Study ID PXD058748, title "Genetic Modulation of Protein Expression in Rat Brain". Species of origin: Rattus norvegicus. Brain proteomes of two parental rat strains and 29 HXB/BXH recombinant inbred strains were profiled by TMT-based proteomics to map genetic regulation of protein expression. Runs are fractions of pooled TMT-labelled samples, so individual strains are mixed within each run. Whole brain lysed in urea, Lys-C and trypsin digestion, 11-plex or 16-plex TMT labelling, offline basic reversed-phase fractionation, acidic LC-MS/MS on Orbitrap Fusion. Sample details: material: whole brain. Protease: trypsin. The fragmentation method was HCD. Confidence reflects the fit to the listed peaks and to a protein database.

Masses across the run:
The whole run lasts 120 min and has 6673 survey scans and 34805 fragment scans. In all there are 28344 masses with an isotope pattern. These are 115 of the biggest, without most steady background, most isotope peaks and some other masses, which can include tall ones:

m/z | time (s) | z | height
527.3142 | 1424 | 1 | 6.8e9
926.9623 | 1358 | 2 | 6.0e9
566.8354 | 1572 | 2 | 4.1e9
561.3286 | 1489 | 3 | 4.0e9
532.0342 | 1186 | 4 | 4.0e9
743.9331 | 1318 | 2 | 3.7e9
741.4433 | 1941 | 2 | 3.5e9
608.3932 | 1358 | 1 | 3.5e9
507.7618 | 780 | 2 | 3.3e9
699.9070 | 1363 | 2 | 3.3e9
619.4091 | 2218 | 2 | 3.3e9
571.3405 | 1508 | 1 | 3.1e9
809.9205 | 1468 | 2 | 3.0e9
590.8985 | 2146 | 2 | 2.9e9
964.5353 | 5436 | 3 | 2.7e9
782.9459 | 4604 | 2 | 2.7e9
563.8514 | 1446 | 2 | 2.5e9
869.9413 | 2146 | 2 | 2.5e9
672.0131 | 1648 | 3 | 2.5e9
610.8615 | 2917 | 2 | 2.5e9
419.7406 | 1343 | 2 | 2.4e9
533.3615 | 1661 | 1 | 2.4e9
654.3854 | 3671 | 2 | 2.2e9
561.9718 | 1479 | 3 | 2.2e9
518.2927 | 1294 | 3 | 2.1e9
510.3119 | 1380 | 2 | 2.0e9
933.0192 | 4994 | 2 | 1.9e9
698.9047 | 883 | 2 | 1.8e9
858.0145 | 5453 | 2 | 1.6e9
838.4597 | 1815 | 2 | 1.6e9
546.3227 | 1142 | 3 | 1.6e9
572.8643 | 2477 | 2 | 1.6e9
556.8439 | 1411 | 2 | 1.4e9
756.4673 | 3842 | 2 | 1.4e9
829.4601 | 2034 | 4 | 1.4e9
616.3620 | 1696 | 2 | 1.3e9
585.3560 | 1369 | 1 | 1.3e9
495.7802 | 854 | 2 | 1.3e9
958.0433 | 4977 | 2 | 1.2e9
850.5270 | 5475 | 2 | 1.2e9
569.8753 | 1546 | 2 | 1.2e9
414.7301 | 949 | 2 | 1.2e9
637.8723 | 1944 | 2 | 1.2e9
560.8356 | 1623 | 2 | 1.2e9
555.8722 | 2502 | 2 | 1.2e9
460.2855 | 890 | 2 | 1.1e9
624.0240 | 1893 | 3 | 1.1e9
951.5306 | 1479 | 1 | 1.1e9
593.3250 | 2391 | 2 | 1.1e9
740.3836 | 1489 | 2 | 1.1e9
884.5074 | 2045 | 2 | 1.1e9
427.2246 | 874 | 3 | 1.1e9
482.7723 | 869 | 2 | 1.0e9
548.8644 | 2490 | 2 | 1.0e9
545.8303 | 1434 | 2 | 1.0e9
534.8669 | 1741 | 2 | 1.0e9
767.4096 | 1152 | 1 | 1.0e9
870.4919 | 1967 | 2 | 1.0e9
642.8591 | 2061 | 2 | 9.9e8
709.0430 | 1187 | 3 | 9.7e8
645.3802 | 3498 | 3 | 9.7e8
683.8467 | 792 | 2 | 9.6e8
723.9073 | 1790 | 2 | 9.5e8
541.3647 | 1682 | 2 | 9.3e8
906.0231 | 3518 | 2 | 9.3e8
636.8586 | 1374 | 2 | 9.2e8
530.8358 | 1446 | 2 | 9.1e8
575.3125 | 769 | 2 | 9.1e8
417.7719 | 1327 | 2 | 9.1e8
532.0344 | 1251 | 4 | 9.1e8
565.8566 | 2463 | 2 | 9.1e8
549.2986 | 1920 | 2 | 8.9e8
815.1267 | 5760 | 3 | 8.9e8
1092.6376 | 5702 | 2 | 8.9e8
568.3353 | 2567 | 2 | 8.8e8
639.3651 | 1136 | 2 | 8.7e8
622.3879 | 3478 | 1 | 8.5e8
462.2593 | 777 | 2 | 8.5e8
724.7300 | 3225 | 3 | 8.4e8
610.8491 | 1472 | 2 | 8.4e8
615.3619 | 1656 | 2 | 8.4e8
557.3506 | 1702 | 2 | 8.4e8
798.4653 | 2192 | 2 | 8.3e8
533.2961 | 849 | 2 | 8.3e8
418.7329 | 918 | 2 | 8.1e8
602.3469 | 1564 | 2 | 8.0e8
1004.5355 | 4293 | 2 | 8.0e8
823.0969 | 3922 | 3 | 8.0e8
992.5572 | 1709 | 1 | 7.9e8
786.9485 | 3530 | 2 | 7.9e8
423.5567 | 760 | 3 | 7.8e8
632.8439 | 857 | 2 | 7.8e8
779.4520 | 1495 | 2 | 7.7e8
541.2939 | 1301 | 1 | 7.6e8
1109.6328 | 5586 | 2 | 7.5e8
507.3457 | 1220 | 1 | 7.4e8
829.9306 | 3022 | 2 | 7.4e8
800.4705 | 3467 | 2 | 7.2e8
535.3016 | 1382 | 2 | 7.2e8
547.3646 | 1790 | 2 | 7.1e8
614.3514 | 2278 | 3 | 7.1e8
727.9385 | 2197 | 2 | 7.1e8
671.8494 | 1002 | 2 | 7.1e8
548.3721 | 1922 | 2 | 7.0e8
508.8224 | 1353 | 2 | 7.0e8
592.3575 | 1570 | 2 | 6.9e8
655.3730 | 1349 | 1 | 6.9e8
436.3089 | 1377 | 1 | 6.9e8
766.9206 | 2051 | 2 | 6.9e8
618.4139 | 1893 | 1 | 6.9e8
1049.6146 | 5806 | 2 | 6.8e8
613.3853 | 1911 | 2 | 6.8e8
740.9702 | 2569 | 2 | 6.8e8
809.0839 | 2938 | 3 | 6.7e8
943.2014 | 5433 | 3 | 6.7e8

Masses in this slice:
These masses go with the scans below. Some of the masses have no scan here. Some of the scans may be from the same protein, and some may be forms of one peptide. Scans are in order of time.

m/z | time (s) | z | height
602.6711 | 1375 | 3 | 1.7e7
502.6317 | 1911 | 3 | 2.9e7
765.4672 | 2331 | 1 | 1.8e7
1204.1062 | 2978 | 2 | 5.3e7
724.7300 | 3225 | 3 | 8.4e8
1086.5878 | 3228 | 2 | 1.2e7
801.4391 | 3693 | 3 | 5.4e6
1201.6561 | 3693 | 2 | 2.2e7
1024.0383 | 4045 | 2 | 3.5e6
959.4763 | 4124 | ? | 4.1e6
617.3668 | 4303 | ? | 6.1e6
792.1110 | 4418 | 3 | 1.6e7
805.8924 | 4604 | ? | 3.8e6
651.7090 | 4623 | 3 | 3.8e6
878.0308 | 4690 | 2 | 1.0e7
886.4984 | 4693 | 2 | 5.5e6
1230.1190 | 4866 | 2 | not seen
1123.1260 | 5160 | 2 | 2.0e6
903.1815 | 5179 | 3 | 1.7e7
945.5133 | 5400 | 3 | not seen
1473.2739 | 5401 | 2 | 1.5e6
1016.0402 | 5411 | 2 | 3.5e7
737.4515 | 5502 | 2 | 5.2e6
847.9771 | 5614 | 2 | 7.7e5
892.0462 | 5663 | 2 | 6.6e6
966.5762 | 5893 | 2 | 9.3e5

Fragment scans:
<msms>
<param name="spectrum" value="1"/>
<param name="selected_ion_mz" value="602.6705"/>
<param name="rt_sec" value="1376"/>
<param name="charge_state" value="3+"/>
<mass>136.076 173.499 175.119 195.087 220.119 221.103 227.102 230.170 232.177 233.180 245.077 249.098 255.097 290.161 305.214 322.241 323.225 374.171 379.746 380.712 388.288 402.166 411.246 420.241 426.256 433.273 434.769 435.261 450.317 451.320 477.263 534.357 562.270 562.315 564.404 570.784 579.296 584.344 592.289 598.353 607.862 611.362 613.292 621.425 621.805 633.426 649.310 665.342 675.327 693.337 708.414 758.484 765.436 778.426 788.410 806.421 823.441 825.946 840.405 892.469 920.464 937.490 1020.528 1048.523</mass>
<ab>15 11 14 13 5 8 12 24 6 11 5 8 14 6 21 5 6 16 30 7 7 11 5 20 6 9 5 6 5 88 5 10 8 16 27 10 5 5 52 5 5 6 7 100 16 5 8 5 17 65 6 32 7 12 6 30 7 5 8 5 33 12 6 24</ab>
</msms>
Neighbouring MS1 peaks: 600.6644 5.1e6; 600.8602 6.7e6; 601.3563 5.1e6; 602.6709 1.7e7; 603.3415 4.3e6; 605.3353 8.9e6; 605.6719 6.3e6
Call: (+304.21)-DGDTLNQHGIK(+304.21), probability 99%
Source protein: Ubiquilin-4 (Ubqln4, D4A3P1)
Assignments: int(HG) = 195.087 | tag ion = 305.214 | y4^2 = 379.746 | b1 = 420.241 | y5-NH3^2 = 435.261 | y1 = 451.320 | b2 = 477.263 | y2 = 564.404 | b3 = 592.289 | y8^2 = 607.862 | b9-NH3^2 = 613.292 | y3 = 621.425 | b9^2 = 621.805 | a4 = 665.342 | b4-H2O = 675.327 | b4 = 693.337 | y4 = 758.484 | a5 = 778.426 | b5-H2O = 788.410 | b5 = 806.421 | a6 = 892.469 | b6 = 920.464 | a7 = 1020.528 | b7 = 1048.523

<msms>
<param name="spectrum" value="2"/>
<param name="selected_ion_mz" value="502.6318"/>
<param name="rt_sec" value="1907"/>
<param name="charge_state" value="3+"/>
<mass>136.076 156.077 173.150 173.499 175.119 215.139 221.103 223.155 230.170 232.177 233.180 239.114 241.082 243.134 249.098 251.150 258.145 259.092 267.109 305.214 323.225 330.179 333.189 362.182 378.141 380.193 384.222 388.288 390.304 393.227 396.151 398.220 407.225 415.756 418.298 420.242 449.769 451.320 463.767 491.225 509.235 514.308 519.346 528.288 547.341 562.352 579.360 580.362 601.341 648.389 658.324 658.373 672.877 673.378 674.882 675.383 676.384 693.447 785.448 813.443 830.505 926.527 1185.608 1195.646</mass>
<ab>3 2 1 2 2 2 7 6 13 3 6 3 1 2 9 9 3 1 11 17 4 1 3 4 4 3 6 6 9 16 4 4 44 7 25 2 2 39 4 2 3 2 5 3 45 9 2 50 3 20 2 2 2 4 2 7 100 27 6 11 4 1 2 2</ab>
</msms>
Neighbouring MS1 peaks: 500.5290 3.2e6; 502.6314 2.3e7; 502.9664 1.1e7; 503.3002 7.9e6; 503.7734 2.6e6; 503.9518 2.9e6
Call: (+304.21)-LEEHLEK(+304.21), probability 99%
Source protein: Protein Hook homolog 3 (Hook3, A0A8I5ZWS4)
Assignments: int(LE-CO) = 215.139 | int(HL-CO) = 223.155 | int(EH-CO) = 239.114 | int(EE-H2O) = 241.082 | int(LE) = 243.134 | int(EH-H2O) = 249.098 | int(HL) = 251.150 | int(EE) = 259.092 | int(EH) = 267.109 | tag ion = 305.214 | int(EHL-H2O) = 362.182 | int(EEH-H2O) = 378.141 | int(EHL) = 380.193 | a1 = 390.304 | int(EEH) = 396.151 | b4-H2O^2 = 398.220 | b4^2 = 407.225 | y4^2 = 415.756 | b1 = 418.298 | y1 = 451.320 | b5^2 = 463.767 | int(EEHL) = 509.235 | a2 = 519.346 | b6^2 = 528.288 | b2 = 547.341 | y2-H2O = 562.352 | y2 = 580.362 | a3 = 648.389 | b3-H2O = 658.373 | b3 = 676.384 | y3 = 693.447 | a4 = 785.448 | b4 = 813.443 | y4 = 830.505 | b5 = 926.527

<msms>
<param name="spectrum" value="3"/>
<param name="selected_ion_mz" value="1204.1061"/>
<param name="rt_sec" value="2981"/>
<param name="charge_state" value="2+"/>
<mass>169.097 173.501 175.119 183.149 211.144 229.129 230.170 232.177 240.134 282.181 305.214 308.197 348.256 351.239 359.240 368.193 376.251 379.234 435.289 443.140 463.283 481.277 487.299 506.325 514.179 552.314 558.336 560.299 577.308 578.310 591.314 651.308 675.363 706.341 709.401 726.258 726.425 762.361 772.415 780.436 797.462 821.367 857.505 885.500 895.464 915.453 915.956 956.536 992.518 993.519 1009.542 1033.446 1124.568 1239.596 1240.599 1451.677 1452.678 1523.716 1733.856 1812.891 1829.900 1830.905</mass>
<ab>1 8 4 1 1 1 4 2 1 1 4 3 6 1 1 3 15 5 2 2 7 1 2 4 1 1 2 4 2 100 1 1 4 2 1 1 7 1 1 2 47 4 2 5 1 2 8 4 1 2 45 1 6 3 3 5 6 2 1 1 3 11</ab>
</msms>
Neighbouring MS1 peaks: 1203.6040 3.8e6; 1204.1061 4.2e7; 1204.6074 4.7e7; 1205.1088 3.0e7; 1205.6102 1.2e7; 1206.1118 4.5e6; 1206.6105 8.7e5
Call: (+304.21)-ASDPPLAPDDDPDAPAAQLAR, probability 99%
Source protein: ProSAAS (Pcsk1n, Q9QXU9)
Assignments: int(AP) = 169.097 | y1 = 175.119 | int(PL-CO) = 183.149 | int(PL) = 211.144 | y2-NH3 = 229.129 | int(APA) = 240.134 | int(PLA) = 282.181 | tag ion = 305.214 | int(PPL) = 308.197 | a1 = 348.256 | y3 = 359.240 | int(PAAQ) = 368.193 | b1 = 376.251 | int(PPLA) = 379.234 | a2 = 435.289 | int(PDDD) = 443.140 | b2 = 463.283 | int(PAAQL) = 481.277 | y4 = 487.299 | int(PAAQLA) = 552.314 | y5 = 558.336 | b3-H2O = 560.299 | b3 = 578.310 | int(PPLAPD) = 591.314 | b4 = 675.363 | y7-NH3 = 709.401 | y7 = 726.425 | b5 = 772.415 | y8-NH3 = 780.436 | y8 = 797.462 | a6 = 857.505 | b6 = 885.500 | y9-NH3 = 895.464 | y18^2 = 915.453 | b7 = 956.536 | y10-NH3 = 992.518 | y10-NH3 iso1 = 993.519 | y10 = 1009.542 | y11 = 1124.568 | y12 = 1239.596 | y12 iso1 = 1240.599 | y14 = 1451.677 | y14 iso1 = 1452.678 | y18-NH3 = 1812.891 | y18 = 1829.900

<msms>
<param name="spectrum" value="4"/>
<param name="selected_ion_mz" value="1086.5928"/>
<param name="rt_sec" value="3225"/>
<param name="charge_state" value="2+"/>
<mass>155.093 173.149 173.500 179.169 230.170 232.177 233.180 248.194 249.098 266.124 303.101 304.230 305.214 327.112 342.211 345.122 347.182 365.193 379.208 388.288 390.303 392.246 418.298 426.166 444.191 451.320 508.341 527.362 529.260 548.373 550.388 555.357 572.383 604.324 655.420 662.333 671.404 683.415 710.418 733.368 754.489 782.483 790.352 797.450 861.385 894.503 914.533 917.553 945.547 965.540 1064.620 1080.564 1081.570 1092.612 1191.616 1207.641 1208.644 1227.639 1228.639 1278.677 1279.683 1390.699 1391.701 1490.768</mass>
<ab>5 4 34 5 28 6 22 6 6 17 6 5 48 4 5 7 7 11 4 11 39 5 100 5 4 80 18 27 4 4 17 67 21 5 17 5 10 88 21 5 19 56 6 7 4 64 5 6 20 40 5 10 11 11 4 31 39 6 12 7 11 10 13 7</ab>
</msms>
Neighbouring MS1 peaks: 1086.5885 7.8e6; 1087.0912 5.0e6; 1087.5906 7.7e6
Call: (+304.21)-LHQVYFDAPSC(+57.02)VK(+304.21), probability 99%
Source protein: Synaptophysin (Syp, P07825)
Assignments: int(HQ) = 266.124 | tag ion = 305.214 | int(PSC(+57.02)-H2O) = 327.112 | int(PSC(+57.02)) = 345.122 | int(HQV) = 365.193 | a1 = 390.303 | b1 = 418.298 | int(YFD) = 426.166 | int(PSC(+57.02)V) = 444.191 | y1 = 451.320 | a2 = 527.362 | y2 = 550.388 | b2 = 555.357 | b7^2 = 604.324 | a3 = 655.420 | b3 = 683.415 | y3 = 710.418 | a4 = 754.489 | b4 = 782.483 | y4 = 797.450 | y5 = 894.503 | a5 = 917.553 | b5 = 945.547 | y6 = 965.540 | a6 = 1064.620 | y7 = 1080.564 | y7 iso1 = 1081.570 | b6 = 1092.612 | b7 = 1207.641 | b7 iso1 = 1208.644 | y8 = 1227.639 | b8 = 1278.677 | y9 = 1390.699 | y9 iso1 = 1391.701

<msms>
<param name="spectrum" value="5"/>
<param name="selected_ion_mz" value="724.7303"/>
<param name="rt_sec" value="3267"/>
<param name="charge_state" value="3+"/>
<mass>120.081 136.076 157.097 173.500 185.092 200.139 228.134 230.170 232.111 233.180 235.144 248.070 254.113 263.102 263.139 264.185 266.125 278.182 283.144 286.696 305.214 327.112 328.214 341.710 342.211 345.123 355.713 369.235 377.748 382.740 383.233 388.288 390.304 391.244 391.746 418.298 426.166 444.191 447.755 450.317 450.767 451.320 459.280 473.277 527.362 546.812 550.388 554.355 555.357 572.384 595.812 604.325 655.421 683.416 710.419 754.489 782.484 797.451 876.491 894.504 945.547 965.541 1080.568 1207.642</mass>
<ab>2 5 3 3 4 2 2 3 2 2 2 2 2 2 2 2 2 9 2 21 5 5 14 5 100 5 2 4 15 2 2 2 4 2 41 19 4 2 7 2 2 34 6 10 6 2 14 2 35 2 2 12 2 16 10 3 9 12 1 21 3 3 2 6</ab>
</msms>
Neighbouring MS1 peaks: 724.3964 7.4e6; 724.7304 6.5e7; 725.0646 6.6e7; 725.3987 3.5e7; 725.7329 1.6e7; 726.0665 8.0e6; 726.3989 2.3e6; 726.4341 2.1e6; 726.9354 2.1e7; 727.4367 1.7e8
Same neutral mass as scan 4, at another charge. Shared peaks include scan 4's b7^2, y1, y2, y3, y4, y5, y6 and y7.
Call: (+304.21)-LHQVYFDAPSC(+57.02)VK(+304.21), probability 99%
Source protein: Synaptophysin (Syp, P07825)
Assignments: F immonium = 120.081 | Y immonium = 136.076 | int(PS-CO) = 157.097 | int(PS) = 185.092 | int(QV-CO) = 200.139 | int(QV) = 228.134 | int(VY-CO) = 235.144 | int(SC(+57.02)) = 248.070 | int(FD) = 263.102 | int(VY) = 263.139 | int(HQ) = 266.125 | b2^2 = 278.182 | tag ion = 305.214 | int(PSC(+57.02)-H2O) = 327.112 | b3^2 = 342.211 | int(PSC(+57.02)) = 345.123 | y3^2 = 355.713 | b4-H2O^2 = 382.740 | b4-NH3^2 = 383.233 | a1 = 390.304 | b4^2 = 391.746 | b1 = 418.298 | int(YFD) = 426.166 | int(PSC(+57.02)V) = 444.191 | y5^2 = 447.755 | y1 = 451.320 | b5^2 = 473.277 | a2 = 527.362 | b6^2 = 546.812 | y2 = 550.388 | b2 = 555.357 | b7-NH3^2 = 595.812 | b7^2 = 604.325 | a3 = 655.421 | b3 = 683.416 | y3 = 710.419 | a4 = 754.489 | b4 = 782.484 | y4 = 797.451 | y5-H2O = 876.491 | y5 = 894.504 | b5 = 945.547 | y6 = 965.541 | y7 = 1080.568 | b7 = 1207.642

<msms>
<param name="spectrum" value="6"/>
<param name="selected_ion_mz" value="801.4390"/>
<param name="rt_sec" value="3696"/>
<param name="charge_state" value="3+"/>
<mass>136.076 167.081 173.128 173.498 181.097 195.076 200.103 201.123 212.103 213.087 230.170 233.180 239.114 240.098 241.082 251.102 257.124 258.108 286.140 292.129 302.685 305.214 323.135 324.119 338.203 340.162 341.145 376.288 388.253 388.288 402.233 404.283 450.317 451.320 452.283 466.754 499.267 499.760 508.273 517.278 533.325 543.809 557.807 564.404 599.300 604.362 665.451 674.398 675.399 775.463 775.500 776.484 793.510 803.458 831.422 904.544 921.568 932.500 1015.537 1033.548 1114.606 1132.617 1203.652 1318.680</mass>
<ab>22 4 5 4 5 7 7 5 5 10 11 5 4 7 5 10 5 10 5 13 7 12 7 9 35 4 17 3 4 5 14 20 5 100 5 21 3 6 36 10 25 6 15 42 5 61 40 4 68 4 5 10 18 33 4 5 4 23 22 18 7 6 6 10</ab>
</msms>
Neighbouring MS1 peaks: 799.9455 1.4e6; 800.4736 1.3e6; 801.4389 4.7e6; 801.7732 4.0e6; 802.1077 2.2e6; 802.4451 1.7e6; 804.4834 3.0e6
Call: (+304.21)-VEAAQETVADYQQTIK(+304.21), probability 99%
Source protein: Dynactin subunit 1 (Dctn1, P28023)
Assignments: Y immonium = 136.076 | int(TV-CO) = 173.128 | int(AQ) = 200.103 | int(TV) = 201.123 | int(QE-H2O) = 240.098 | int(QQ) = 257.124 | int(QE) = 258.108 | int(VAD) = 286.140 | int(YQ) = 292.129 | tag ion = 305.214 | a1 = 376.288 | y4-H2O^2 = 388.253 | b1 = 404.283 | y1 = 451.320 | y5-H2O^2 = 452.283 | b2 = 533.325 | y2 = 564.404 | b3 = 604.362 | y3 = 665.451 | b4 = 675.399 | a5 = 775.463 | y4-H2O = 775.500 | y4-NH3 = 776.484 | y4 = 793.510 | b5 = 803.458 | y5-NH3 = 904.544 | y5 = 921.568 | b6 = 932.500 | b7-H2O = 1015.537 | b7 = 1033.548 | b8-H2O = 1114.606 | b8 = 1132.617 | b9 = 1203.652 | b10 = 1318.680

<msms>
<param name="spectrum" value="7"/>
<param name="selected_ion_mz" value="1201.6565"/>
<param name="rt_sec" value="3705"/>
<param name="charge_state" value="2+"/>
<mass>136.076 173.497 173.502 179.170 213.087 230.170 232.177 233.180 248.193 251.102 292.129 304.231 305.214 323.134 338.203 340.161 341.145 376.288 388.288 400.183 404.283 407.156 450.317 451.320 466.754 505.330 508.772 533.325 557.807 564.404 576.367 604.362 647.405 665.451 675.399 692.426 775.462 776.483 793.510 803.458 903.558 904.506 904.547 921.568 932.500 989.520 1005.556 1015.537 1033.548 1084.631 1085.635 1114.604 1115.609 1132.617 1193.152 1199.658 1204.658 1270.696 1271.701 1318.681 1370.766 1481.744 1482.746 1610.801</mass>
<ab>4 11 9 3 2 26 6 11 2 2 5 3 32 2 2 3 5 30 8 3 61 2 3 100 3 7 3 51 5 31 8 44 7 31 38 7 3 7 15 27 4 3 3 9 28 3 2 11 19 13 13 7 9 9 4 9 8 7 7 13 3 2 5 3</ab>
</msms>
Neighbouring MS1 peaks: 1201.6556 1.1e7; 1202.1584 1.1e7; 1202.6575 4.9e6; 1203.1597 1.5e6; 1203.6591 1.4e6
The same neutral mass as scan 6, at another charge and at about the same time. Shared peaks include that scan's b7, b8, b10, y1, y2, y3, y4 and y5.
Call: (+304.21)-VEAAQETVADYQQTIK(+304.21), probability 99%
Source protein: Dynactin subunit 1 (Dctn1, P28023)
Assignments: Y immonium = 136.076 | int(YQ) = 292.129 | tag ion = 305.214 | a1 = 376.288 | int(EAAQ) = 400.183 | b1 = 404.283 | int(DYQ) = 407.156 | y1 = 451.320 | a2 = 505.330 | b2 = 533.325 | y2 = 564.404 | a3 = 576.367 | b3 = 604.362 | a4 = 647.405 | y3 = 665.451 | b4 = 675.399 | a5 = 775.462 | y4-NH3 = 776.483 | y4 = 793.510 | b5 = 803.458 | y5-H2O = 903.558 | a6 = 904.506 | y5-NH3 = 904.547 | y5 = 921.568 | b6 = 932.500 | a7 = 1005.556 | b7-H2O = 1015.537 | b7 = 1033.548 | y6 = 1084.631 | y6 iso1 = 1085.635 | b8-H2O = 1114.604 | b8-H2O iso1 = 1115.609 | b8 = 1132.617 | precursor-NH3^2 = 1193.152 | y7 = 1199.658 | y8 = 1270.696 | y8 iso1 = 1271.701 | b10 = 1318.681 | b11 = 1481.744

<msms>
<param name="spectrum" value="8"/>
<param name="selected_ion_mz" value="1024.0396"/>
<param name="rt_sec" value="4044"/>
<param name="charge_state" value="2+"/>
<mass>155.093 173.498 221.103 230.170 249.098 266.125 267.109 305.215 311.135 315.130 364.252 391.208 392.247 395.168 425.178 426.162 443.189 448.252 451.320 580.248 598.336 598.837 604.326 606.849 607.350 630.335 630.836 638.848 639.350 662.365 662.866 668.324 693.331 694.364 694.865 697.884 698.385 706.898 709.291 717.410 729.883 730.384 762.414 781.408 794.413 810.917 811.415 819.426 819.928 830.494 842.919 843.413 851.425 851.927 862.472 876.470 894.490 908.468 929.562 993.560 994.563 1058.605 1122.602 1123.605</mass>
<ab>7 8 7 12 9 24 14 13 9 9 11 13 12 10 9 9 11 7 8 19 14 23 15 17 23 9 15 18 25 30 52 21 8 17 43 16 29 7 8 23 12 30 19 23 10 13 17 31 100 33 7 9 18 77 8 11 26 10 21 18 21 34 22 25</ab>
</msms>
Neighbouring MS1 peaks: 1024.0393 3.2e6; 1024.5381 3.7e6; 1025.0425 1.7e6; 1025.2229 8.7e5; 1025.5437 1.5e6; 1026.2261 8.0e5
Call: (+304.21)-SM(+15.99)ELLVEHQAQDILT, probability 99%
Source protein: 26S proteasome non-ATPase regulatory subunit 13 (Psmd13, B0BN93)
Assignments: tag ion = 305.215 | a1 = 364.252 | b1 = 392.247 | b3-CH4SO = 604.326 | b8^2 = 630.335 | b3 = 668.324 | b9^2 = 694.364 | b4-CH4SO = 717.410 | b10^2 = 729.883 | b4 = 781.408 | b5-CH4SO = 830.494 | b12-NH3^2 = 842.919 | b12-NH3^2 iso1 = 843.413 | b12^2 = 851.425 | b5 = 894.490 | b6-CH4SO = 929.562 | b6 = 993.560 | b6 iso1 = 994.563 | b7-CH4SO = 1058.605 | b7 = 1122.602 | b7 iso1 = 1123.605

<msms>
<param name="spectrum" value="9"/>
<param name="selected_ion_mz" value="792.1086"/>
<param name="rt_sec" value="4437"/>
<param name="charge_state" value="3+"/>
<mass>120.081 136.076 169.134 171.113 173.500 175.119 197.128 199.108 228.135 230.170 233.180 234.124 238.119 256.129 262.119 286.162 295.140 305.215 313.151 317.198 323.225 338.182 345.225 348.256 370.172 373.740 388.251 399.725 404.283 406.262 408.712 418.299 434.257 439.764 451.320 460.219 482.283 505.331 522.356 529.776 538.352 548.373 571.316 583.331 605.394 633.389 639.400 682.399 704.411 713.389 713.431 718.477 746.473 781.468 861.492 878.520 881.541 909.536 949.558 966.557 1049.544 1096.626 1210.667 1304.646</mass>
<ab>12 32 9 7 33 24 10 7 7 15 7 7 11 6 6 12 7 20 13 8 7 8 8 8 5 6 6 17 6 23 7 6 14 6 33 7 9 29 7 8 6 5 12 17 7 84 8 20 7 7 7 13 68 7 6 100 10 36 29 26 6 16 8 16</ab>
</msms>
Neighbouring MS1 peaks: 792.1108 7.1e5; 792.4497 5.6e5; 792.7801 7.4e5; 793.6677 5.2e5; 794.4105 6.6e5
Call: (+304.21)-TVQLYGPTNFAPVVTHVAR, probability 99%
Source protein: Copine-5 (Cpne5, A0A8I6A0U5)
Assignments: F immonium = 120.081 | Y immonium = 136.076 | int(PV-CO) = 169.134 | int(VA) = 171.113 | y1 = 175.119 | int(PV) = 197.128 | int(PT) = 199.108 | int(VQ) = 228.135 | int(NF-CO) = 234.124 | int(GPT-H2O) = 238.119 | int(GPT) = 256.129 | int(NF) = 262.119 | int(PTN-H2O) = 295.140 | tag ion = 305.215 | int(PTN) = 313.151 | int(VTH) = 338.182 | y3 = 345.225 | int(GPTN) = 370.172 | b1 = 406.262 | y8^2 = 439.764 | int(PTNF) = 460.219 | y4 = 482.283 | b2 = 505.331 | y5 = 583.331 | a3 = 605.394 | b3 = 633.389 | y6 = 682.399 | a4 = 718.477 | b4 = 746.473 | y7 = 781.468 | y8-NH3 = 861.492 | y8 = 878.520 | a5 = 881.541 | b5 = 909.536 | y9 = 949.558 | b6 = 966.557 | y10 = 1096.626 | y11 = 1210.667

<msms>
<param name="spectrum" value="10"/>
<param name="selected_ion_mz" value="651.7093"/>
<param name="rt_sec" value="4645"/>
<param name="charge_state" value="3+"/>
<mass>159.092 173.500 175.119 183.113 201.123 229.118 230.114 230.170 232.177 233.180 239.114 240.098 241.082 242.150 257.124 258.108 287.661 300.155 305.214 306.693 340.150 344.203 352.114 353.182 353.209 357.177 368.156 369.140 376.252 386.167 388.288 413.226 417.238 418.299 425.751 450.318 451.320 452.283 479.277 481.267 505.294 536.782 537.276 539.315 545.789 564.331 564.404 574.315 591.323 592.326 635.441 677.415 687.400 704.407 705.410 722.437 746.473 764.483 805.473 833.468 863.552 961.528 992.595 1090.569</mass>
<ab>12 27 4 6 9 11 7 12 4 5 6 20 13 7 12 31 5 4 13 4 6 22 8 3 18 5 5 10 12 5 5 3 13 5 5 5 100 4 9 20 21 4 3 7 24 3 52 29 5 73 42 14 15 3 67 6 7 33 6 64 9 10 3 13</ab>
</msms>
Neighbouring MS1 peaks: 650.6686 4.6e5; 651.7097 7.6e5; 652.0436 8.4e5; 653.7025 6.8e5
Call: (+304.21)-AESLQQEVEALK(+304.21), probability 99%
Source protein: Dynactin subunit 1 (Dctn1, P28023)
Assignments: int(SL-H2O) = 183.113 | int(SL) = 201.123 | int(EV) = 229.118 | int(QE-CO) = 230.114 | int(QE-H2O) = 240.098 | int(LQ) = 242.150 | int(QQ) = 257.124 | int(QE) = 258.108 | int(VEA) = 300.155 | tag ion = 305.214 | int(QEV) = 357.177 | int(QQE-H2O) = 368.156 | b1 = 376.252 | int(QQE) = 386.167 | y1 = 451.320 | b2 = 505.294 | a3 = 564.331 | y2 = 564.404 | b3-H2O = 574.315 | b3 = 592.326 | y3 = 635.441 | a4 = 677.415 | b4-H2O = 687.400 | b4 = 705.410 | y4-H2O = 746.473 | y4 = 764.483 | a5 = 805.473 | b5 = 833.468 | y5 = 863.552 | b6 = 961.528 | y6 = 992.595 | b7 = 1090.569

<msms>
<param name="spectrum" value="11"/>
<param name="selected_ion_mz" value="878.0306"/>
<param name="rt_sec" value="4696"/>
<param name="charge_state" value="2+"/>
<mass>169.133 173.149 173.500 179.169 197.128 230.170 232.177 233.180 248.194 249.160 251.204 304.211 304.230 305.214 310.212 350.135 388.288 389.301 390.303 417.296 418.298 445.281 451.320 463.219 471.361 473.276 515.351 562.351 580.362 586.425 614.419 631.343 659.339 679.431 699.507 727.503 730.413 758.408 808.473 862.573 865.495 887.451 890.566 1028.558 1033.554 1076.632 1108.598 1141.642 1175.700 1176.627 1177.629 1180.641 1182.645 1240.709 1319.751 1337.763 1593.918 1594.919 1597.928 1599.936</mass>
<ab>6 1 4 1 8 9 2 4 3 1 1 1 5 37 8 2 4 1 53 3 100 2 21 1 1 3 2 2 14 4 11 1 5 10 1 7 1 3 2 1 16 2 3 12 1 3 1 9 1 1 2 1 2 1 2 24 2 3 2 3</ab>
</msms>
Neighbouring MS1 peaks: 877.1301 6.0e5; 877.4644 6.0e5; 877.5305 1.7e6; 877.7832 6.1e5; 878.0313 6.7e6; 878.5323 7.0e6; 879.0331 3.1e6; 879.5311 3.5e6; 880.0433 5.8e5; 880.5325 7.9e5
Call: (+304.21)-IPVLYGEVEK(+304.21), probability 99%
Source protein: Methionine adenosyltransferase 2 subunit beta (Mat2b, Q5U2R0)
Assignments: int(PV-CO) = 169.133 | int(PV) = 197.128 | tag ion = 305.214 | int(PVL) = 310.212 | int(YGE) = 350.135 | a1 = 390.303 | b1 = 418.298 | y1 = 451.320 | int(LYGE) = 463.219 | int(PVLY) = 473.276 | b2 = 515.351 | y2-H2O = 562.351 | y2 = 580.362 | a3 = 586.425 | b3 = 614.419 | int(PVLYGE) = 659.339 | y3 = 679.431 | a4 = 699.507 | b4 = 727.503 | y4 = 808.473 | a5 = 862.573 | y5 = 865.495 | b5 = 890.566 | y6 = 1028.558 | b7 = 1076.632 | y7 = 1141.642 | b8 = 1175.700 | y8 = 1240.709 | y9-H2O = 1319.751 | y9 = 1337.763

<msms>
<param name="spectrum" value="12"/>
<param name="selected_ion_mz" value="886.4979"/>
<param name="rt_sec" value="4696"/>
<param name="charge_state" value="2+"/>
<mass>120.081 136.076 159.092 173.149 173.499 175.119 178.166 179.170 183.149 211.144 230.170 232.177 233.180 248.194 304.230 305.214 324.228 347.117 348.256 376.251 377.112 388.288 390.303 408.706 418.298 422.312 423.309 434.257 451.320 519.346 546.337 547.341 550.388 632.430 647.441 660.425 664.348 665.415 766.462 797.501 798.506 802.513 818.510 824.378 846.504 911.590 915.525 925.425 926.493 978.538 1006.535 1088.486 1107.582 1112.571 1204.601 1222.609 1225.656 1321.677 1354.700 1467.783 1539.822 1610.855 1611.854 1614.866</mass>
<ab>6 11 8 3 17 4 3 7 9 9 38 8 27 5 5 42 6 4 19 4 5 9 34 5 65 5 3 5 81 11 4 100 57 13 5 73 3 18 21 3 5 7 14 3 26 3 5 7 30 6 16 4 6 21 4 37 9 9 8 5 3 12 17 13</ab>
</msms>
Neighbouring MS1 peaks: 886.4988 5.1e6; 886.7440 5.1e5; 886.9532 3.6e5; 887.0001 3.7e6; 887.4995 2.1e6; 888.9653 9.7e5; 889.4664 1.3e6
Call: (+304.21)-LELWC(+57.02)TDVK(+304.21), probability 99%
Source protein: 26S proteasome non-ATPase regulatory subunit 13 (Psmd13, B0BN93)
Assignments: W immonium = 159.092 | tag ion = 305.214 | int(WC(+57.02)) = 347.117 | int(C(+57.02)TD) = 377.112 | a1 = 390.303 | b1 = 418.298 | y1 = 451.320 | a2 = 519.346 | b2 = 547.341 | y2 = 550.388 | a3 = 632.430 | b3 = 660.425 | y3 = 665.415 | y4 = 766.462 | a4 = 818.510 | b4 = 846.504 | y5 = 926.493 | a5 = 978.538 | b5 = 1006.535 | b6 = 1107.582 | y6 = 1112.571 | b7-H2O = 1204.601 | b7 = 1222.609 | y7 = 1225.656 | b8 = 1321.677 | y8 = 1354.700

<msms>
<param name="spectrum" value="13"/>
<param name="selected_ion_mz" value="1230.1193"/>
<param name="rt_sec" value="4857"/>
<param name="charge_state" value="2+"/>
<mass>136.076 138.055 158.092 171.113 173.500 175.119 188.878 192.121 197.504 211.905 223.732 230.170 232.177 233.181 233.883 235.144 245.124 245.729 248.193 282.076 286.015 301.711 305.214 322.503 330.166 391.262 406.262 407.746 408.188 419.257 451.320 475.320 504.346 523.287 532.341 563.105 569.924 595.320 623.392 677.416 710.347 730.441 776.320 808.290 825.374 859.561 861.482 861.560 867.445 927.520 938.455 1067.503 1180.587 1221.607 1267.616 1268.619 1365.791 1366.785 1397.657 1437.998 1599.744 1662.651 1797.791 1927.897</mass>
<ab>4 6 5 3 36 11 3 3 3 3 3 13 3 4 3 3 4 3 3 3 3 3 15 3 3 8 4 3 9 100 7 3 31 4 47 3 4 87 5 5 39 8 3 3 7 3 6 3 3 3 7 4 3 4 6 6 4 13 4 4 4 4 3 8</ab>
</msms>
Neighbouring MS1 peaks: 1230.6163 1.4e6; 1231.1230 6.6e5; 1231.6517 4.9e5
Call: (+304.21)-NLPTMTTESLEIDDGLYSR, probability 99%
Source protein: Ubiquitin-like modifier activating enzyme 6 (Uba6, A0ABK0LTY5)
Assignments: Y immonium = 136.076 | y1-NH3 = 158.092 | int(GL) = 171.113 | y1 = 175.119 | y2-NH3 = 245.124 | tag ion = 305.214 | int(ESL) = 330.166 | a1 = 391.262 | y3-NH3 = 408.188 | b1 = 419.257 | a2 = 504.346 | b2 = 532.341 | y5 = 595.320 | y6 = 710.347 | b4 = 730.441 | y7 = 825.374 | b5 = 861.482 | y8 = 938.455 | y9 = 1067.503 | y10 = 1180.587 | precursor-NH3^2 = 1221.607 | y11 = 1267.616 | y11 iso1 = 1268.619 | y17 = 1927.897

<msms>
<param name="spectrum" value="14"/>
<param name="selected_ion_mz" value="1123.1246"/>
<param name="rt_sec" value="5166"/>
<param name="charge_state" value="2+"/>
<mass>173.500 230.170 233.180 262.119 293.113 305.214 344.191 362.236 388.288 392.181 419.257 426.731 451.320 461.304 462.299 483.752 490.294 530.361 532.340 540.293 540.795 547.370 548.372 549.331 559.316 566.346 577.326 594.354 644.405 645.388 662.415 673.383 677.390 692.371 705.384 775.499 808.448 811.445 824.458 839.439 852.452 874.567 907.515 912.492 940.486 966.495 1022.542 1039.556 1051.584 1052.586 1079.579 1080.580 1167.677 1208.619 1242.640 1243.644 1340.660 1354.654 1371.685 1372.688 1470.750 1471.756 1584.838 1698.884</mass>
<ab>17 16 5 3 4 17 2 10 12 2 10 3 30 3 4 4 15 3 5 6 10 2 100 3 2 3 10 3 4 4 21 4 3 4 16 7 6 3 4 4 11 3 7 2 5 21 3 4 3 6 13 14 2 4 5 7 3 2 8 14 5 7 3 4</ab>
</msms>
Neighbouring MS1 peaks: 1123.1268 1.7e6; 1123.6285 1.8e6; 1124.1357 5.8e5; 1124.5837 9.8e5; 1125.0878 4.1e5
Call: (+304.21)-GQSQFNIYEVINPK(+304.21), probability 99%
Source protein: Copine-5 (Cpne5, A0A8I6A0U5)
Assignments: int(FN) = 262.119 | int(YE) = 293.113 | tag ion = 305.214 | b1 = 362.236 | int(YEV) = 392.181 | y1 = 451.320 | a2 = 462.299 | b2 = 490.294 | y2-H2O = 530.361 | y2 = 548.372 | a3 = 549.331 | b3-H2O = 559.316 | b3 = 577.326 | y3-H2O = 644.405 | y3-NH3 = 645.388 | y3 = 662.415 | a4 = 677.390 | b4 = 705.384 | y4 = 775.499 | a5 = 824.458 | b5 = 852.452 | y5 = 874.567 | b6 = 966.495 | a7 = 1051.584 | b7 = 1079.579 | b7 iso1 = 1080.580 | b8 = 1242.640 | b8 iso1 = 1243.644 | b9-NH3 = 1354.654 | b9 = 1371.685 | b10 = 1470.750 | b10 iso1 = 1471.756
Looks chimeric with: (+304.21)-NIC(+57.02)FTVWDVGGQDK(+304.21) [z=2] - b2 = 532.340 | y2 = 566.346 | b3 = 692.371 | y5 = 808.448 | b4 = 839.439 | y6 = 907.515 | b5 = 940.486 | y7 = 1022.542 | b6 = 1039.556 | y8 = 1208.619 | b8 = 1340.660

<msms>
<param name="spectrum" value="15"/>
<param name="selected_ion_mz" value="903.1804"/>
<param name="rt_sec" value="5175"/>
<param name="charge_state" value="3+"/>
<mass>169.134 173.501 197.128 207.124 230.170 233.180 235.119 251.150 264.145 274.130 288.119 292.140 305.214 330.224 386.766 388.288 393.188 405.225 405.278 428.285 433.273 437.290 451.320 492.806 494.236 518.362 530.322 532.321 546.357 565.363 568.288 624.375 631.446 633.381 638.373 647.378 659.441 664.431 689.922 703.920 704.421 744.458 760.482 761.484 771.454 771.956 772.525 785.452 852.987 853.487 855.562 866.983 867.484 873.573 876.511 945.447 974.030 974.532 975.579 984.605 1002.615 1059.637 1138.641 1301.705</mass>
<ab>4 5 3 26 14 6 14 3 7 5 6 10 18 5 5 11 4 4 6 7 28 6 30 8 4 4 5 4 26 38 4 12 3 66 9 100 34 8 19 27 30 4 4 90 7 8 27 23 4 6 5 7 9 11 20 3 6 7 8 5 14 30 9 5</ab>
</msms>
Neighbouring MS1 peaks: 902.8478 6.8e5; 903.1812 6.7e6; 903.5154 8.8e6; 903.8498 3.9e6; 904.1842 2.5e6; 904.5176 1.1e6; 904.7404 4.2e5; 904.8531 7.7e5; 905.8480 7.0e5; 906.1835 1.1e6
Call: (+304.21)-QLLLTEGPHLYYVDPVNK(+304.21), probability 99%
Source protein: 3-phosphoinositide-dependent protein kinase 1 (Pdpk1, O55173)
Assignments: int(PV-CO) = 169.134 | int(PV) = 197.128 | int(PH-CO) = 207.124 | int(PH) = 235.119 | int(HL) = 251.150 | int(TEG) = 288.119 | int(GPH) = 292.140 | tag ion = 305.214 | int(GPHL) = 405.225 | a1 = 405.278 | b1 = 433.273 | y1 = 451.320 | a2 = 518.362 | b2 = 546.357 | y2 = 565.363 | a3 = 631.446 | b9-H2O^2 = 638.373 | b9^2 = 647.378 | b3 = 659.441 | y3 = 664.431 | b10^2 = 703.920 | b10^2 iso1 = 704.421 | y4-NH3 = 744.458 | y4 = 761.484 | b4 = 772.525 | b11^2 = 785.452 | b5-H2O = 855.562 | b12^2 = 866.983 | b12^2 iso1 = 867.484 | b5 = 873.573 | y5 = 876.511 | b14^2 = 974.030 | b14^2 iso1 = 974.532 | y6 = 975.579 | b6-H2O = 984.605 | b6 = 1002.615 | b7 = 1059.637 | y7 = 1138.641 | y8 = 1301.705

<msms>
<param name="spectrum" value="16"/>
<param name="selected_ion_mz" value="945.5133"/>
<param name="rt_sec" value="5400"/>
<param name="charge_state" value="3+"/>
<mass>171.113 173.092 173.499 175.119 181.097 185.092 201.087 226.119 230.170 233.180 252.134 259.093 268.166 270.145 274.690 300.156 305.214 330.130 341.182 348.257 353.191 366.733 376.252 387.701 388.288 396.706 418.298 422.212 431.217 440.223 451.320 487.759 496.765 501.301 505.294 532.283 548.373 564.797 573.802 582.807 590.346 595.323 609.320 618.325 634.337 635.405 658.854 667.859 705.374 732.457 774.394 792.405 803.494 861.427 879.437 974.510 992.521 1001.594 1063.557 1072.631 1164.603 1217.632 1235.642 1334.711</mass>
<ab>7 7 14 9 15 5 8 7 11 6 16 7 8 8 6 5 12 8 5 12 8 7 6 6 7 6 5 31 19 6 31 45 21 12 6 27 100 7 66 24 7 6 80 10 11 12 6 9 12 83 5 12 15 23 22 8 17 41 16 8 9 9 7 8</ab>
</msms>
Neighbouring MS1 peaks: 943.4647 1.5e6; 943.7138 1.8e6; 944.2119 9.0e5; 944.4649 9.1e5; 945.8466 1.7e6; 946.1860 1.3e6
Call: (+304.21)-AEEASSLATAVAEEVAPTAPSPK(+304.21), probability 99%
Source protein: Armadillo repeat containing, X-linked 2 (Armcx2, A0A8I5ZLU9)
Assignments: int(AV) = 171.113 | int(AT) = 173.092 | int(PS) = 185.092 | int(EA) = 201.087 | int(APT-H2O) = 252.134 | int(EE) = 259.093 | int(VAP) = 268.166 | int(APT) = 270.145 | y2^2 = 274.690 | int(VAE) = 300.156 | tag ion = 305.214 | int(EEA) = 330.130 | int(APTA) = 341.182 | a1 = 348.257 | y4^2 = 366.733 | b1 = 376.252 | y1 = 451.320 | y7^2 = 501.301 | b2 = 505.294 | y2 = 548.373 | b3 = 634.337 | y3 = 635.405 | b4 = 705.374 | y4 = 732.457 | b5-H2O = 774.394 | b5 = 792.405 | y5 = 803.494 | b6-H2O = 861.427 | b6 = 879.437 | b7-H2O = 974.510 | b7 = 992.521 | y7 = 1001.594 | b8 = 1063.557 | y8 = 1072.631 | b9 = 1164.603 | b10-H2O = 1217.632 | b10 = 1235.642 | b11 = 1334.711

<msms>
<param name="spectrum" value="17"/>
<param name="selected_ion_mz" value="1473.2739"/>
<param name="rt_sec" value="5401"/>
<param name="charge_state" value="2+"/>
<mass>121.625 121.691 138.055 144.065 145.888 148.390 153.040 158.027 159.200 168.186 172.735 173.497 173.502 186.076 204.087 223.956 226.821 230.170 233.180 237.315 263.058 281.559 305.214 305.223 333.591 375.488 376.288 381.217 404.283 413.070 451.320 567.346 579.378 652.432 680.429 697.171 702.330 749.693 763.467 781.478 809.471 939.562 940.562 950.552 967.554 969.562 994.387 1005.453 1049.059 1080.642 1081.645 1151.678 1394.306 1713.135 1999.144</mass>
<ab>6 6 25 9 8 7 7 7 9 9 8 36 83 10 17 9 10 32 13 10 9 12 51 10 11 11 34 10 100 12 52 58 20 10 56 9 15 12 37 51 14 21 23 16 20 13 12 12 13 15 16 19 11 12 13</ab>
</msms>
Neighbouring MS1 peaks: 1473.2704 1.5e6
Call: (+304.21)-VYLTWLAPSEEDQATQETQK(+304.21), probability 99%
Source protein: Beta 3-glucosyltransferase (B3glct, A0ABK0LW29)
Assignments: tag ion = 305.214 | a1 = 376.288 | b1 = 404.283 | y1 = 451.320 | b2 = 567.346 | y2 = 579.378 | a3 = 652.432 | b3 = 680.429 | b4-H2O = 763.467 | b4 = 781.478 | y4 = 809.471 | a5 = 939.562 | a5 iso1 = 940.562 | b5 = 967.554 | b6 = 1080.642 | b6 iso1 = 1081.645 | b7 = 1151.678

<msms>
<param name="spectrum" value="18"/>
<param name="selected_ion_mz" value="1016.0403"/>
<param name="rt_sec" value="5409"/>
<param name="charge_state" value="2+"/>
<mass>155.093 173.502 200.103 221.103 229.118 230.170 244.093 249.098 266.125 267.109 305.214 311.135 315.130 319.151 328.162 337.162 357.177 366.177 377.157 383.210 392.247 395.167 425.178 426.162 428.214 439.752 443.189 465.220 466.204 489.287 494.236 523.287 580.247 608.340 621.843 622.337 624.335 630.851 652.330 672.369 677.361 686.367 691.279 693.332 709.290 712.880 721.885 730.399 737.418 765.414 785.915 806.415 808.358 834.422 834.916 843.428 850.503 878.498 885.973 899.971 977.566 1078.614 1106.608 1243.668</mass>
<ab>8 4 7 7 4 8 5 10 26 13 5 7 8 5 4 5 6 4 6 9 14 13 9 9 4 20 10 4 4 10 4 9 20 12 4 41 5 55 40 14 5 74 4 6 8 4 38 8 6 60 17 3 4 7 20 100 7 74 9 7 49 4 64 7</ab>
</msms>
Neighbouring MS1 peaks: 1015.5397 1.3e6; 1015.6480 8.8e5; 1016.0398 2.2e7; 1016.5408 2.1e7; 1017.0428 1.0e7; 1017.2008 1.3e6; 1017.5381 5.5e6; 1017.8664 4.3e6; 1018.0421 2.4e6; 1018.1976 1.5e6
Relative to scan 8, this peptide measures about 16.00 Da lighter. Shared peaks include that scan's b1. Shifted by that mass: scan 8's b3 to 652.330, b4 to 765.414, b5 to 878.498, b6 to 977.566, b7 to 1106.608.
Call: (+304.21)-SMELLVEHQAQDILT, probability 99%
Source protein: 26S proteasome non-ATPase regulatory subunit 13 (Psmd13, B0BN93)
Assignments: int(QA) = 200.103 | int(VE) = 229.118 | int(QD) = 244.093 | int(EH-H2O) = 249.098 | int(HQ) = 266.125 | int(EH) = 267.109 | tag ion = 305.214 | int(AQD) = 315.130 | int(QAQ) = 328.162 | int(HQA) = 337.162 | int(QDI) = 357.177 | int(VEH) = 366.177 | int(EHQ-H2O) = 377.157 | b1 = 392.247 | int(EHQ) = 395.167 | int(AQDI) = 428.214 | int(QAQD) = 443.189 | int(HQAQ) = 465.220 | int(EHQA) = 466.204 | int(VEHQ) = 494.236 | b2 = 523.287 | b8^2 = 622.337 | a3 = 624.335 | b3 = 652.330 | b9-H2O^2 = 677.361 | b9^2 = 686.367 | b10-H2O^2 = 712.880 | b10^2 = 721.885 | a4 = 737.418 | b4 = 765.414 | b11^2 = 785.915 | b12-H2O^2 = 834.422 | b12-NH3^2 = 834.916 | b12^2 = 843.428 | a5 = 850.503 | b5 = 878.498 | b13^2 = 899.971 | b6 = 977.566 | a7 = 1078.614 | b7 = 1106.608 | b8 = 1243.668

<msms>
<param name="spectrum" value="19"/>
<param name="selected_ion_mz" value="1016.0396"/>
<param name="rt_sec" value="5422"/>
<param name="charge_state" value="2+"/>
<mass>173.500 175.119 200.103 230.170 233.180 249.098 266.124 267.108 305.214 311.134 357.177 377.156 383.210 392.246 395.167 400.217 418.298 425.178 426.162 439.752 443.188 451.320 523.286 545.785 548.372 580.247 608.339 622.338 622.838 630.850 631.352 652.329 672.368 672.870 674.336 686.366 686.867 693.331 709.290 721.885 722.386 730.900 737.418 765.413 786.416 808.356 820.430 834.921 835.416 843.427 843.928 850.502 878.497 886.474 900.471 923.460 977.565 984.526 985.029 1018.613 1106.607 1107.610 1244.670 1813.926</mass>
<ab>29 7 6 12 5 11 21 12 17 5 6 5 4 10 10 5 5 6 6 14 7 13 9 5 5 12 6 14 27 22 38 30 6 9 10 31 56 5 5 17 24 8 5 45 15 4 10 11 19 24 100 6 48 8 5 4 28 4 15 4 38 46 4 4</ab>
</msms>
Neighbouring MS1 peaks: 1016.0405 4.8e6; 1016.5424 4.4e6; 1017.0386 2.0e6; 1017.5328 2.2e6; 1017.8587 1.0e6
Same precursor as scan 18 and at about the same time. Recurring here: scan 18's b4, b5, b6, b7, b8^2, b9^2, b10^2 and b12^2.
Call: (+304.21)-SMELLVEHQAQDILT, probability 99%
Source protein: 26S proteasome non-ATPase regulatory subunit 13 (Psmd13, B0BN93)
Assignments: tag ion = 305.214 | int(QDI) = 357.177 | int(EHQ-H2O) = 377.156 | b1 = 392.246 | int(EHQ) = 395.167 | int(QAQD) = 443.188 | b2 = 523.286 | b8^2 = 622.338 | b3 = 652.329 | b9^2 = 686.366 | b10^2 = 721.885 | b10^2 iso1 = 722.386 | a4 = 737.418 | b4 = 765.413 | b12-NH3^2 = 834.921 | b12-NH3^2 iso1 = 835.416 | b12^2 = 843.427 | a5 = 850.502 | b5 = 878.497 | b6 = 977.565 | b7 = 1106.607 | b7 iso1 = 1107.610

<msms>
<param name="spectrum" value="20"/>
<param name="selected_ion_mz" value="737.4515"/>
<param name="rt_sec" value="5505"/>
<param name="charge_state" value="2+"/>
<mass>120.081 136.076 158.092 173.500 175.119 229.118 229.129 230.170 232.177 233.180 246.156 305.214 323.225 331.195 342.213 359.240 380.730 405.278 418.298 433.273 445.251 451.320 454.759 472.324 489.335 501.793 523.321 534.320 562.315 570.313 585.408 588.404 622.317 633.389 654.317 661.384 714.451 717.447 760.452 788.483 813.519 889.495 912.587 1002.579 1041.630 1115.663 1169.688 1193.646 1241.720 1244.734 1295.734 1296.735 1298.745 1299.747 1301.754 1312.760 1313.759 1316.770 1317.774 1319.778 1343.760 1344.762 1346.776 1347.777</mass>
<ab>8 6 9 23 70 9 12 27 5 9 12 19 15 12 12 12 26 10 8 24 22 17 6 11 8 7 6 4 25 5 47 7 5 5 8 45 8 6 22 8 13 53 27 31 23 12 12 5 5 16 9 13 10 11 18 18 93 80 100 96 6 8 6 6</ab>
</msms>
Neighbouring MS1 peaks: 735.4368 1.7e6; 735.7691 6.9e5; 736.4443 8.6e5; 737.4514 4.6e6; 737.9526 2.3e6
Call: (+304.21)-QEVVELLLAR, probability 99%
Source protein: Ankyrin repeat domain-containing protein 17 (Ankrd17, A0A8I6AAR9)
Assignments: y1-NH3 = 158.092 | y1 = 175.119 | y2-NH3 = 229.129 | y2 = 246.156 | tag ion = 305.214 | y3-NH3 = 342.213 | y3 = 359.240 | a1 = 405.278 | b1 = 433.273 | y4 = 472.324 | a2 = 534.320 | b2 = 562.315 | y5 = 585.408 | a3 = 633.389 | b3 = 661.384 | y6 = 714.451 | b4 = 760.452 | y7 = 813.519 | b5 = 889.495 | y8 = 912.587 | b6 = 1002.579 | y9 = 1041.630 | b7 = 1115.663

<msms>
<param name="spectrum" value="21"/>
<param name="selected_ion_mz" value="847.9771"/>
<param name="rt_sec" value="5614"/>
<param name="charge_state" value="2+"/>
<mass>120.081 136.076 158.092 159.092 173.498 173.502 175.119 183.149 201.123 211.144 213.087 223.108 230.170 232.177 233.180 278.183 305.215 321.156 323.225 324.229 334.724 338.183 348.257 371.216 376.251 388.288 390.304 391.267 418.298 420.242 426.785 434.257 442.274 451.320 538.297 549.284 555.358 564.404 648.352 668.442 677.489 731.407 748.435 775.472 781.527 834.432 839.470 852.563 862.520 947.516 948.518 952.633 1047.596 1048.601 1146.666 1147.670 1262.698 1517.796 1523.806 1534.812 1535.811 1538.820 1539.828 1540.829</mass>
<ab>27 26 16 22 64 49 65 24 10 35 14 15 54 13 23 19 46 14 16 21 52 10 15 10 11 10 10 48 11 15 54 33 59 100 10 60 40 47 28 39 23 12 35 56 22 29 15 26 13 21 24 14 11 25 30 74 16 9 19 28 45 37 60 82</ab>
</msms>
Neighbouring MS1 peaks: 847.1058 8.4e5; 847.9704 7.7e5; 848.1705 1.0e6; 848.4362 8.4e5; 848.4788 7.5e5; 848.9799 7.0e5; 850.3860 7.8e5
Call: (+304.21)-EDVWLPLISYR, probability 99%
Source protein: Cohesin subunit SA (Stag1, A0A8I6ADB5)
Assignments: Y immonium = 136.076 | y1-NH3 = 158.092 | W immonium = 159.092 | y1 = 175.119 | tag ion = 305.215 | y2-NH3 = 321.156 | int(LPL) = 324.229 | y2 = 338.183 | b1 = 434.257 | y4 = 538.297 | b2 = 549.284 | b3 = 648.352 | y6-NH3 = 731.407 | y6 = 748.435 | b4 = 834.432 | precursor-NH3^2 = 839.470 | b5 = 947.516 | b5 iso1 = 948.518 | y8 = 1047.596 | y9 = 1146.666
Looks chimeric with: (+304.21)-HILLAVANDEELNQLLK(+304.21) [z=3] - y1 = 451.320 | b2 = 555.358 | y2 = 564.404 | b3 = 668.442 | y3 = 677.489 | b4 = 781.527 | b5 = 852.563

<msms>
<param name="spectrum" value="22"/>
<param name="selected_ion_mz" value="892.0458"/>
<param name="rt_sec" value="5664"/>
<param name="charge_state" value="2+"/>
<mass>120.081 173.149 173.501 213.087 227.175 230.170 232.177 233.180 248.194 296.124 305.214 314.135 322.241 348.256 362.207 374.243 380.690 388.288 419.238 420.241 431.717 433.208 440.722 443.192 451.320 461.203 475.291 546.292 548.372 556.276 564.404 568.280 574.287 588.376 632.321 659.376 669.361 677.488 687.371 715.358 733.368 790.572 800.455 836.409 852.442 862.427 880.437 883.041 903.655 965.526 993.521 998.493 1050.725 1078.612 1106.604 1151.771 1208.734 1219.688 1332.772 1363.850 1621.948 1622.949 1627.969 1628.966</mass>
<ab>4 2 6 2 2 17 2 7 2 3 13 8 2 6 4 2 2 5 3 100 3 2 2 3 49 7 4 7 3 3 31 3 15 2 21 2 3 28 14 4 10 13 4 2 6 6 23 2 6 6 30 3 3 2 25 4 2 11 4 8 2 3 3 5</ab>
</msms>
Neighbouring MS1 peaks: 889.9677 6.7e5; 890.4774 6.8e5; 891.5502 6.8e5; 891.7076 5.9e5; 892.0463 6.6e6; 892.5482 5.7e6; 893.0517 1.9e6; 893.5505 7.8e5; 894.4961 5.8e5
Call: (+304.21)-DPDTFLIIIK(+304.21), probability 99%
Source protein: 3-hydroxyisobutyryl-CoA hydrolase, mitochondrial (Hibch, Q5XIE6)
Assignments: F immonium = 120.081 | int(PD) = 213.087 | int(LI) = 227.175 | int(PDT-H2O) = 296.124 | tag ion = 305.214 | int(PDT) = 314.135 | int(TFL) = 362.207 | int(FLI) = 374.243 | b1 = 420.241 | y1 = 451.320 | int(PDTF) = 461.203 | int(TFLI) = 475.291 | y2 = 564.404 | int(PDTFL) = 574.287 | b3 = 632.321 | y3 = 677.488 | int(PDTFLI) = 687.371 | b4-H2O = 715.358 | b4 = 733.368 | y4 = 790.572 | a5 = 852.442 | b5-H2O = 862.427 | b5 = 880.437 | precursor-H2O^2 = 883.041 | y5 = 903.655 | a6 = 965.526 | b6 = 993.521 | y6 = 1050.725 | a7 = 1078.612 | b7 = 1106.604 | y7 = 1151.771 | b8 = 1219.688 | b9 = 1332.772 | y9 = 1363.850

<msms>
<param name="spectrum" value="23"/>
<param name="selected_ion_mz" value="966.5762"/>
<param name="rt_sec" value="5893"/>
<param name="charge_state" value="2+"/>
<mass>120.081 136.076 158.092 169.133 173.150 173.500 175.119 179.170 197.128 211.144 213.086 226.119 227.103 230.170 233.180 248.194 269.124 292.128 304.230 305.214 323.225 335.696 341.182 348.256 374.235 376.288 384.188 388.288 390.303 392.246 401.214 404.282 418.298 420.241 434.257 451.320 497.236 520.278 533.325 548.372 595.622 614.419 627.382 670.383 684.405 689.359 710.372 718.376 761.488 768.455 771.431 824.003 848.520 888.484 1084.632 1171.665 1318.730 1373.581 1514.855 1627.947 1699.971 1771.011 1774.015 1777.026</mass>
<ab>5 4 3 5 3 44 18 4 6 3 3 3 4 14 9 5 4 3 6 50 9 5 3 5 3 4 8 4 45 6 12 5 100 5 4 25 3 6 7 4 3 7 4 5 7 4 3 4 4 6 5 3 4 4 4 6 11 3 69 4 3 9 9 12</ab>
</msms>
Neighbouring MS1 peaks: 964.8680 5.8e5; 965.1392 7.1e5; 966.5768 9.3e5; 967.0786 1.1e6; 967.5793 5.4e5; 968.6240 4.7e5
Call: (+304.21)-LPVFSSLSLGLLPER, probability 99%
Source protein: Family with sequence similarity 171, member A1 (Fam171a1, A0A8I6AEW7)
Assignments: F immonium = 120.081 | y1-NH3 = 158.092 | int(PV-CO) = 169.133 | y1 = 175.119 | int(PV) = 197.128 | int(LP) = 211.144 | int(PE) = 227.103 | tag ion = 305.214 | y3-NH3 = 384.188 | a1 = 390.303 | y3 = 401.214 | b1 = 418.298 | b3 = 614.419 | y5 = 627.382 | y6 = 684.405 | b4 = 761.488 | b5 = 848.520 | y10 = 1084.632 | y11 = 1171.665 | y12 = 1318.730 | y14 = 1514.855

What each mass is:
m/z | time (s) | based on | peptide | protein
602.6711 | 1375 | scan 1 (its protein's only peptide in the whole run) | (+304.21)-DGDTLNQHGIK(+304.21) | Ubqln4 (rests on one peptide)
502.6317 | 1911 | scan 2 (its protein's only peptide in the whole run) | (+304.21)-LEEHLEK(+304.21) | Hook3 (rests on one peptide)
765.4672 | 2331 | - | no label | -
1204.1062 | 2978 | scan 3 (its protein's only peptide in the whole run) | (+304.21)-ASDPPLAPDDDPDAPAAQLAR | Pcsk1n (rests on one peptide)
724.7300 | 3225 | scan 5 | (+304.21)-LHQVYFDAPSC(+57.02)VK(+304.21) | Syp
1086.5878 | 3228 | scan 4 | (+304.21)-LHQVYFDAPSC(+57.02)VK(+304.21) | Syp
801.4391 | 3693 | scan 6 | (+304.21)-VEAAQETVADYQQTIK(+304.21) | Dctn1
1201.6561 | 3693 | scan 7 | (+304.21)-VEAAQETVADYQQTIK(+304.21) | Dctn1
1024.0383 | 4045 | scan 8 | (+304.21)-SM(+15.99)ELLVEHQAQDILT | Psmd13
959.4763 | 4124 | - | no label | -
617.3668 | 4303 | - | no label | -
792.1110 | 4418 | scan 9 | (+304.21)-TVQLYGPTNFAPVVTHVAR | Cpne5
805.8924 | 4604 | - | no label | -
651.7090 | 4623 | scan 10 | (+304.21)-AESLQQEVEALK(+304.21) | Dctn1
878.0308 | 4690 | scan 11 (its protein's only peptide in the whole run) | (+304.21)-IPVLYGEVEK(+304.21) | Mat2b (rests on one peptide)
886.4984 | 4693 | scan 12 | (+304.21)-LELWC(+57.02)TDVK(+304.21) | Psmd13
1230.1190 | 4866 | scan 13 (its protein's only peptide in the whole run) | (+304.21)-NLPTMTTESLEIDDGLYSR | Uba6 (rests on one peptide)
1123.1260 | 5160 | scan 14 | (+304.21)-GQSQFNIYEVINPK(+304.21) | Cpne5
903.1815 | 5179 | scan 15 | (+304.21)-QLLLTEGPHLYYVDPVNK(+304.21) | Pdpk1
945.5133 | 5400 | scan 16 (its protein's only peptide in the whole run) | (+304.21)-AEEASSLATAVAEEVAPTAPSPK(+304.21) | Armcx2 (rests on one peptide)
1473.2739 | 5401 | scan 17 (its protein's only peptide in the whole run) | (+304.21)-VYLTWLAPSEEDQATQETQK(+304.21) | B3glct (rests on one peptide)
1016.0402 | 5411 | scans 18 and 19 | (+304.21)-SMELLVEHQAQDILT | Psmd13
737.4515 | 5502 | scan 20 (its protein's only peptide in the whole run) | (+304.21)-QEVVELLLAR | Ankrd17 (rests on one peptide)
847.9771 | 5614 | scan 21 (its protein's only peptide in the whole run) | (+304.21)-EDVWLPLISYR | Stag1 (rests on one peptide)
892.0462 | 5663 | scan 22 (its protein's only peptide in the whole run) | (+304.21)-DPDTFLIIIK(+304.21) | Hibch (rests on one peptide)
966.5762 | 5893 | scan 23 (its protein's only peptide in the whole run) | (+304.21)-LPVFSSLSLGLLPER | Fam171a1 (rests on one peptide)

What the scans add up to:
- Scans 6, 7 and 10: 2 peptides of Dynactin subunit 1 (Dctn1, P28023). These scans cover residues 317-328 and 502-517 of its 1280 residues.
- Scans 8, 12, 18 and 19: 2 peptides of 26S proteasome non-ATPase regulatory subunit 13 (Psmd13, B0BN93). These scans cover residues 353-376 of its 376 residues.
- Scans 9 and 14: 2 peptides of Copine-5 (Cpne5, A0A8I6A0U5). These scans cover residues 294-307 and 442-460 of its 610 residues.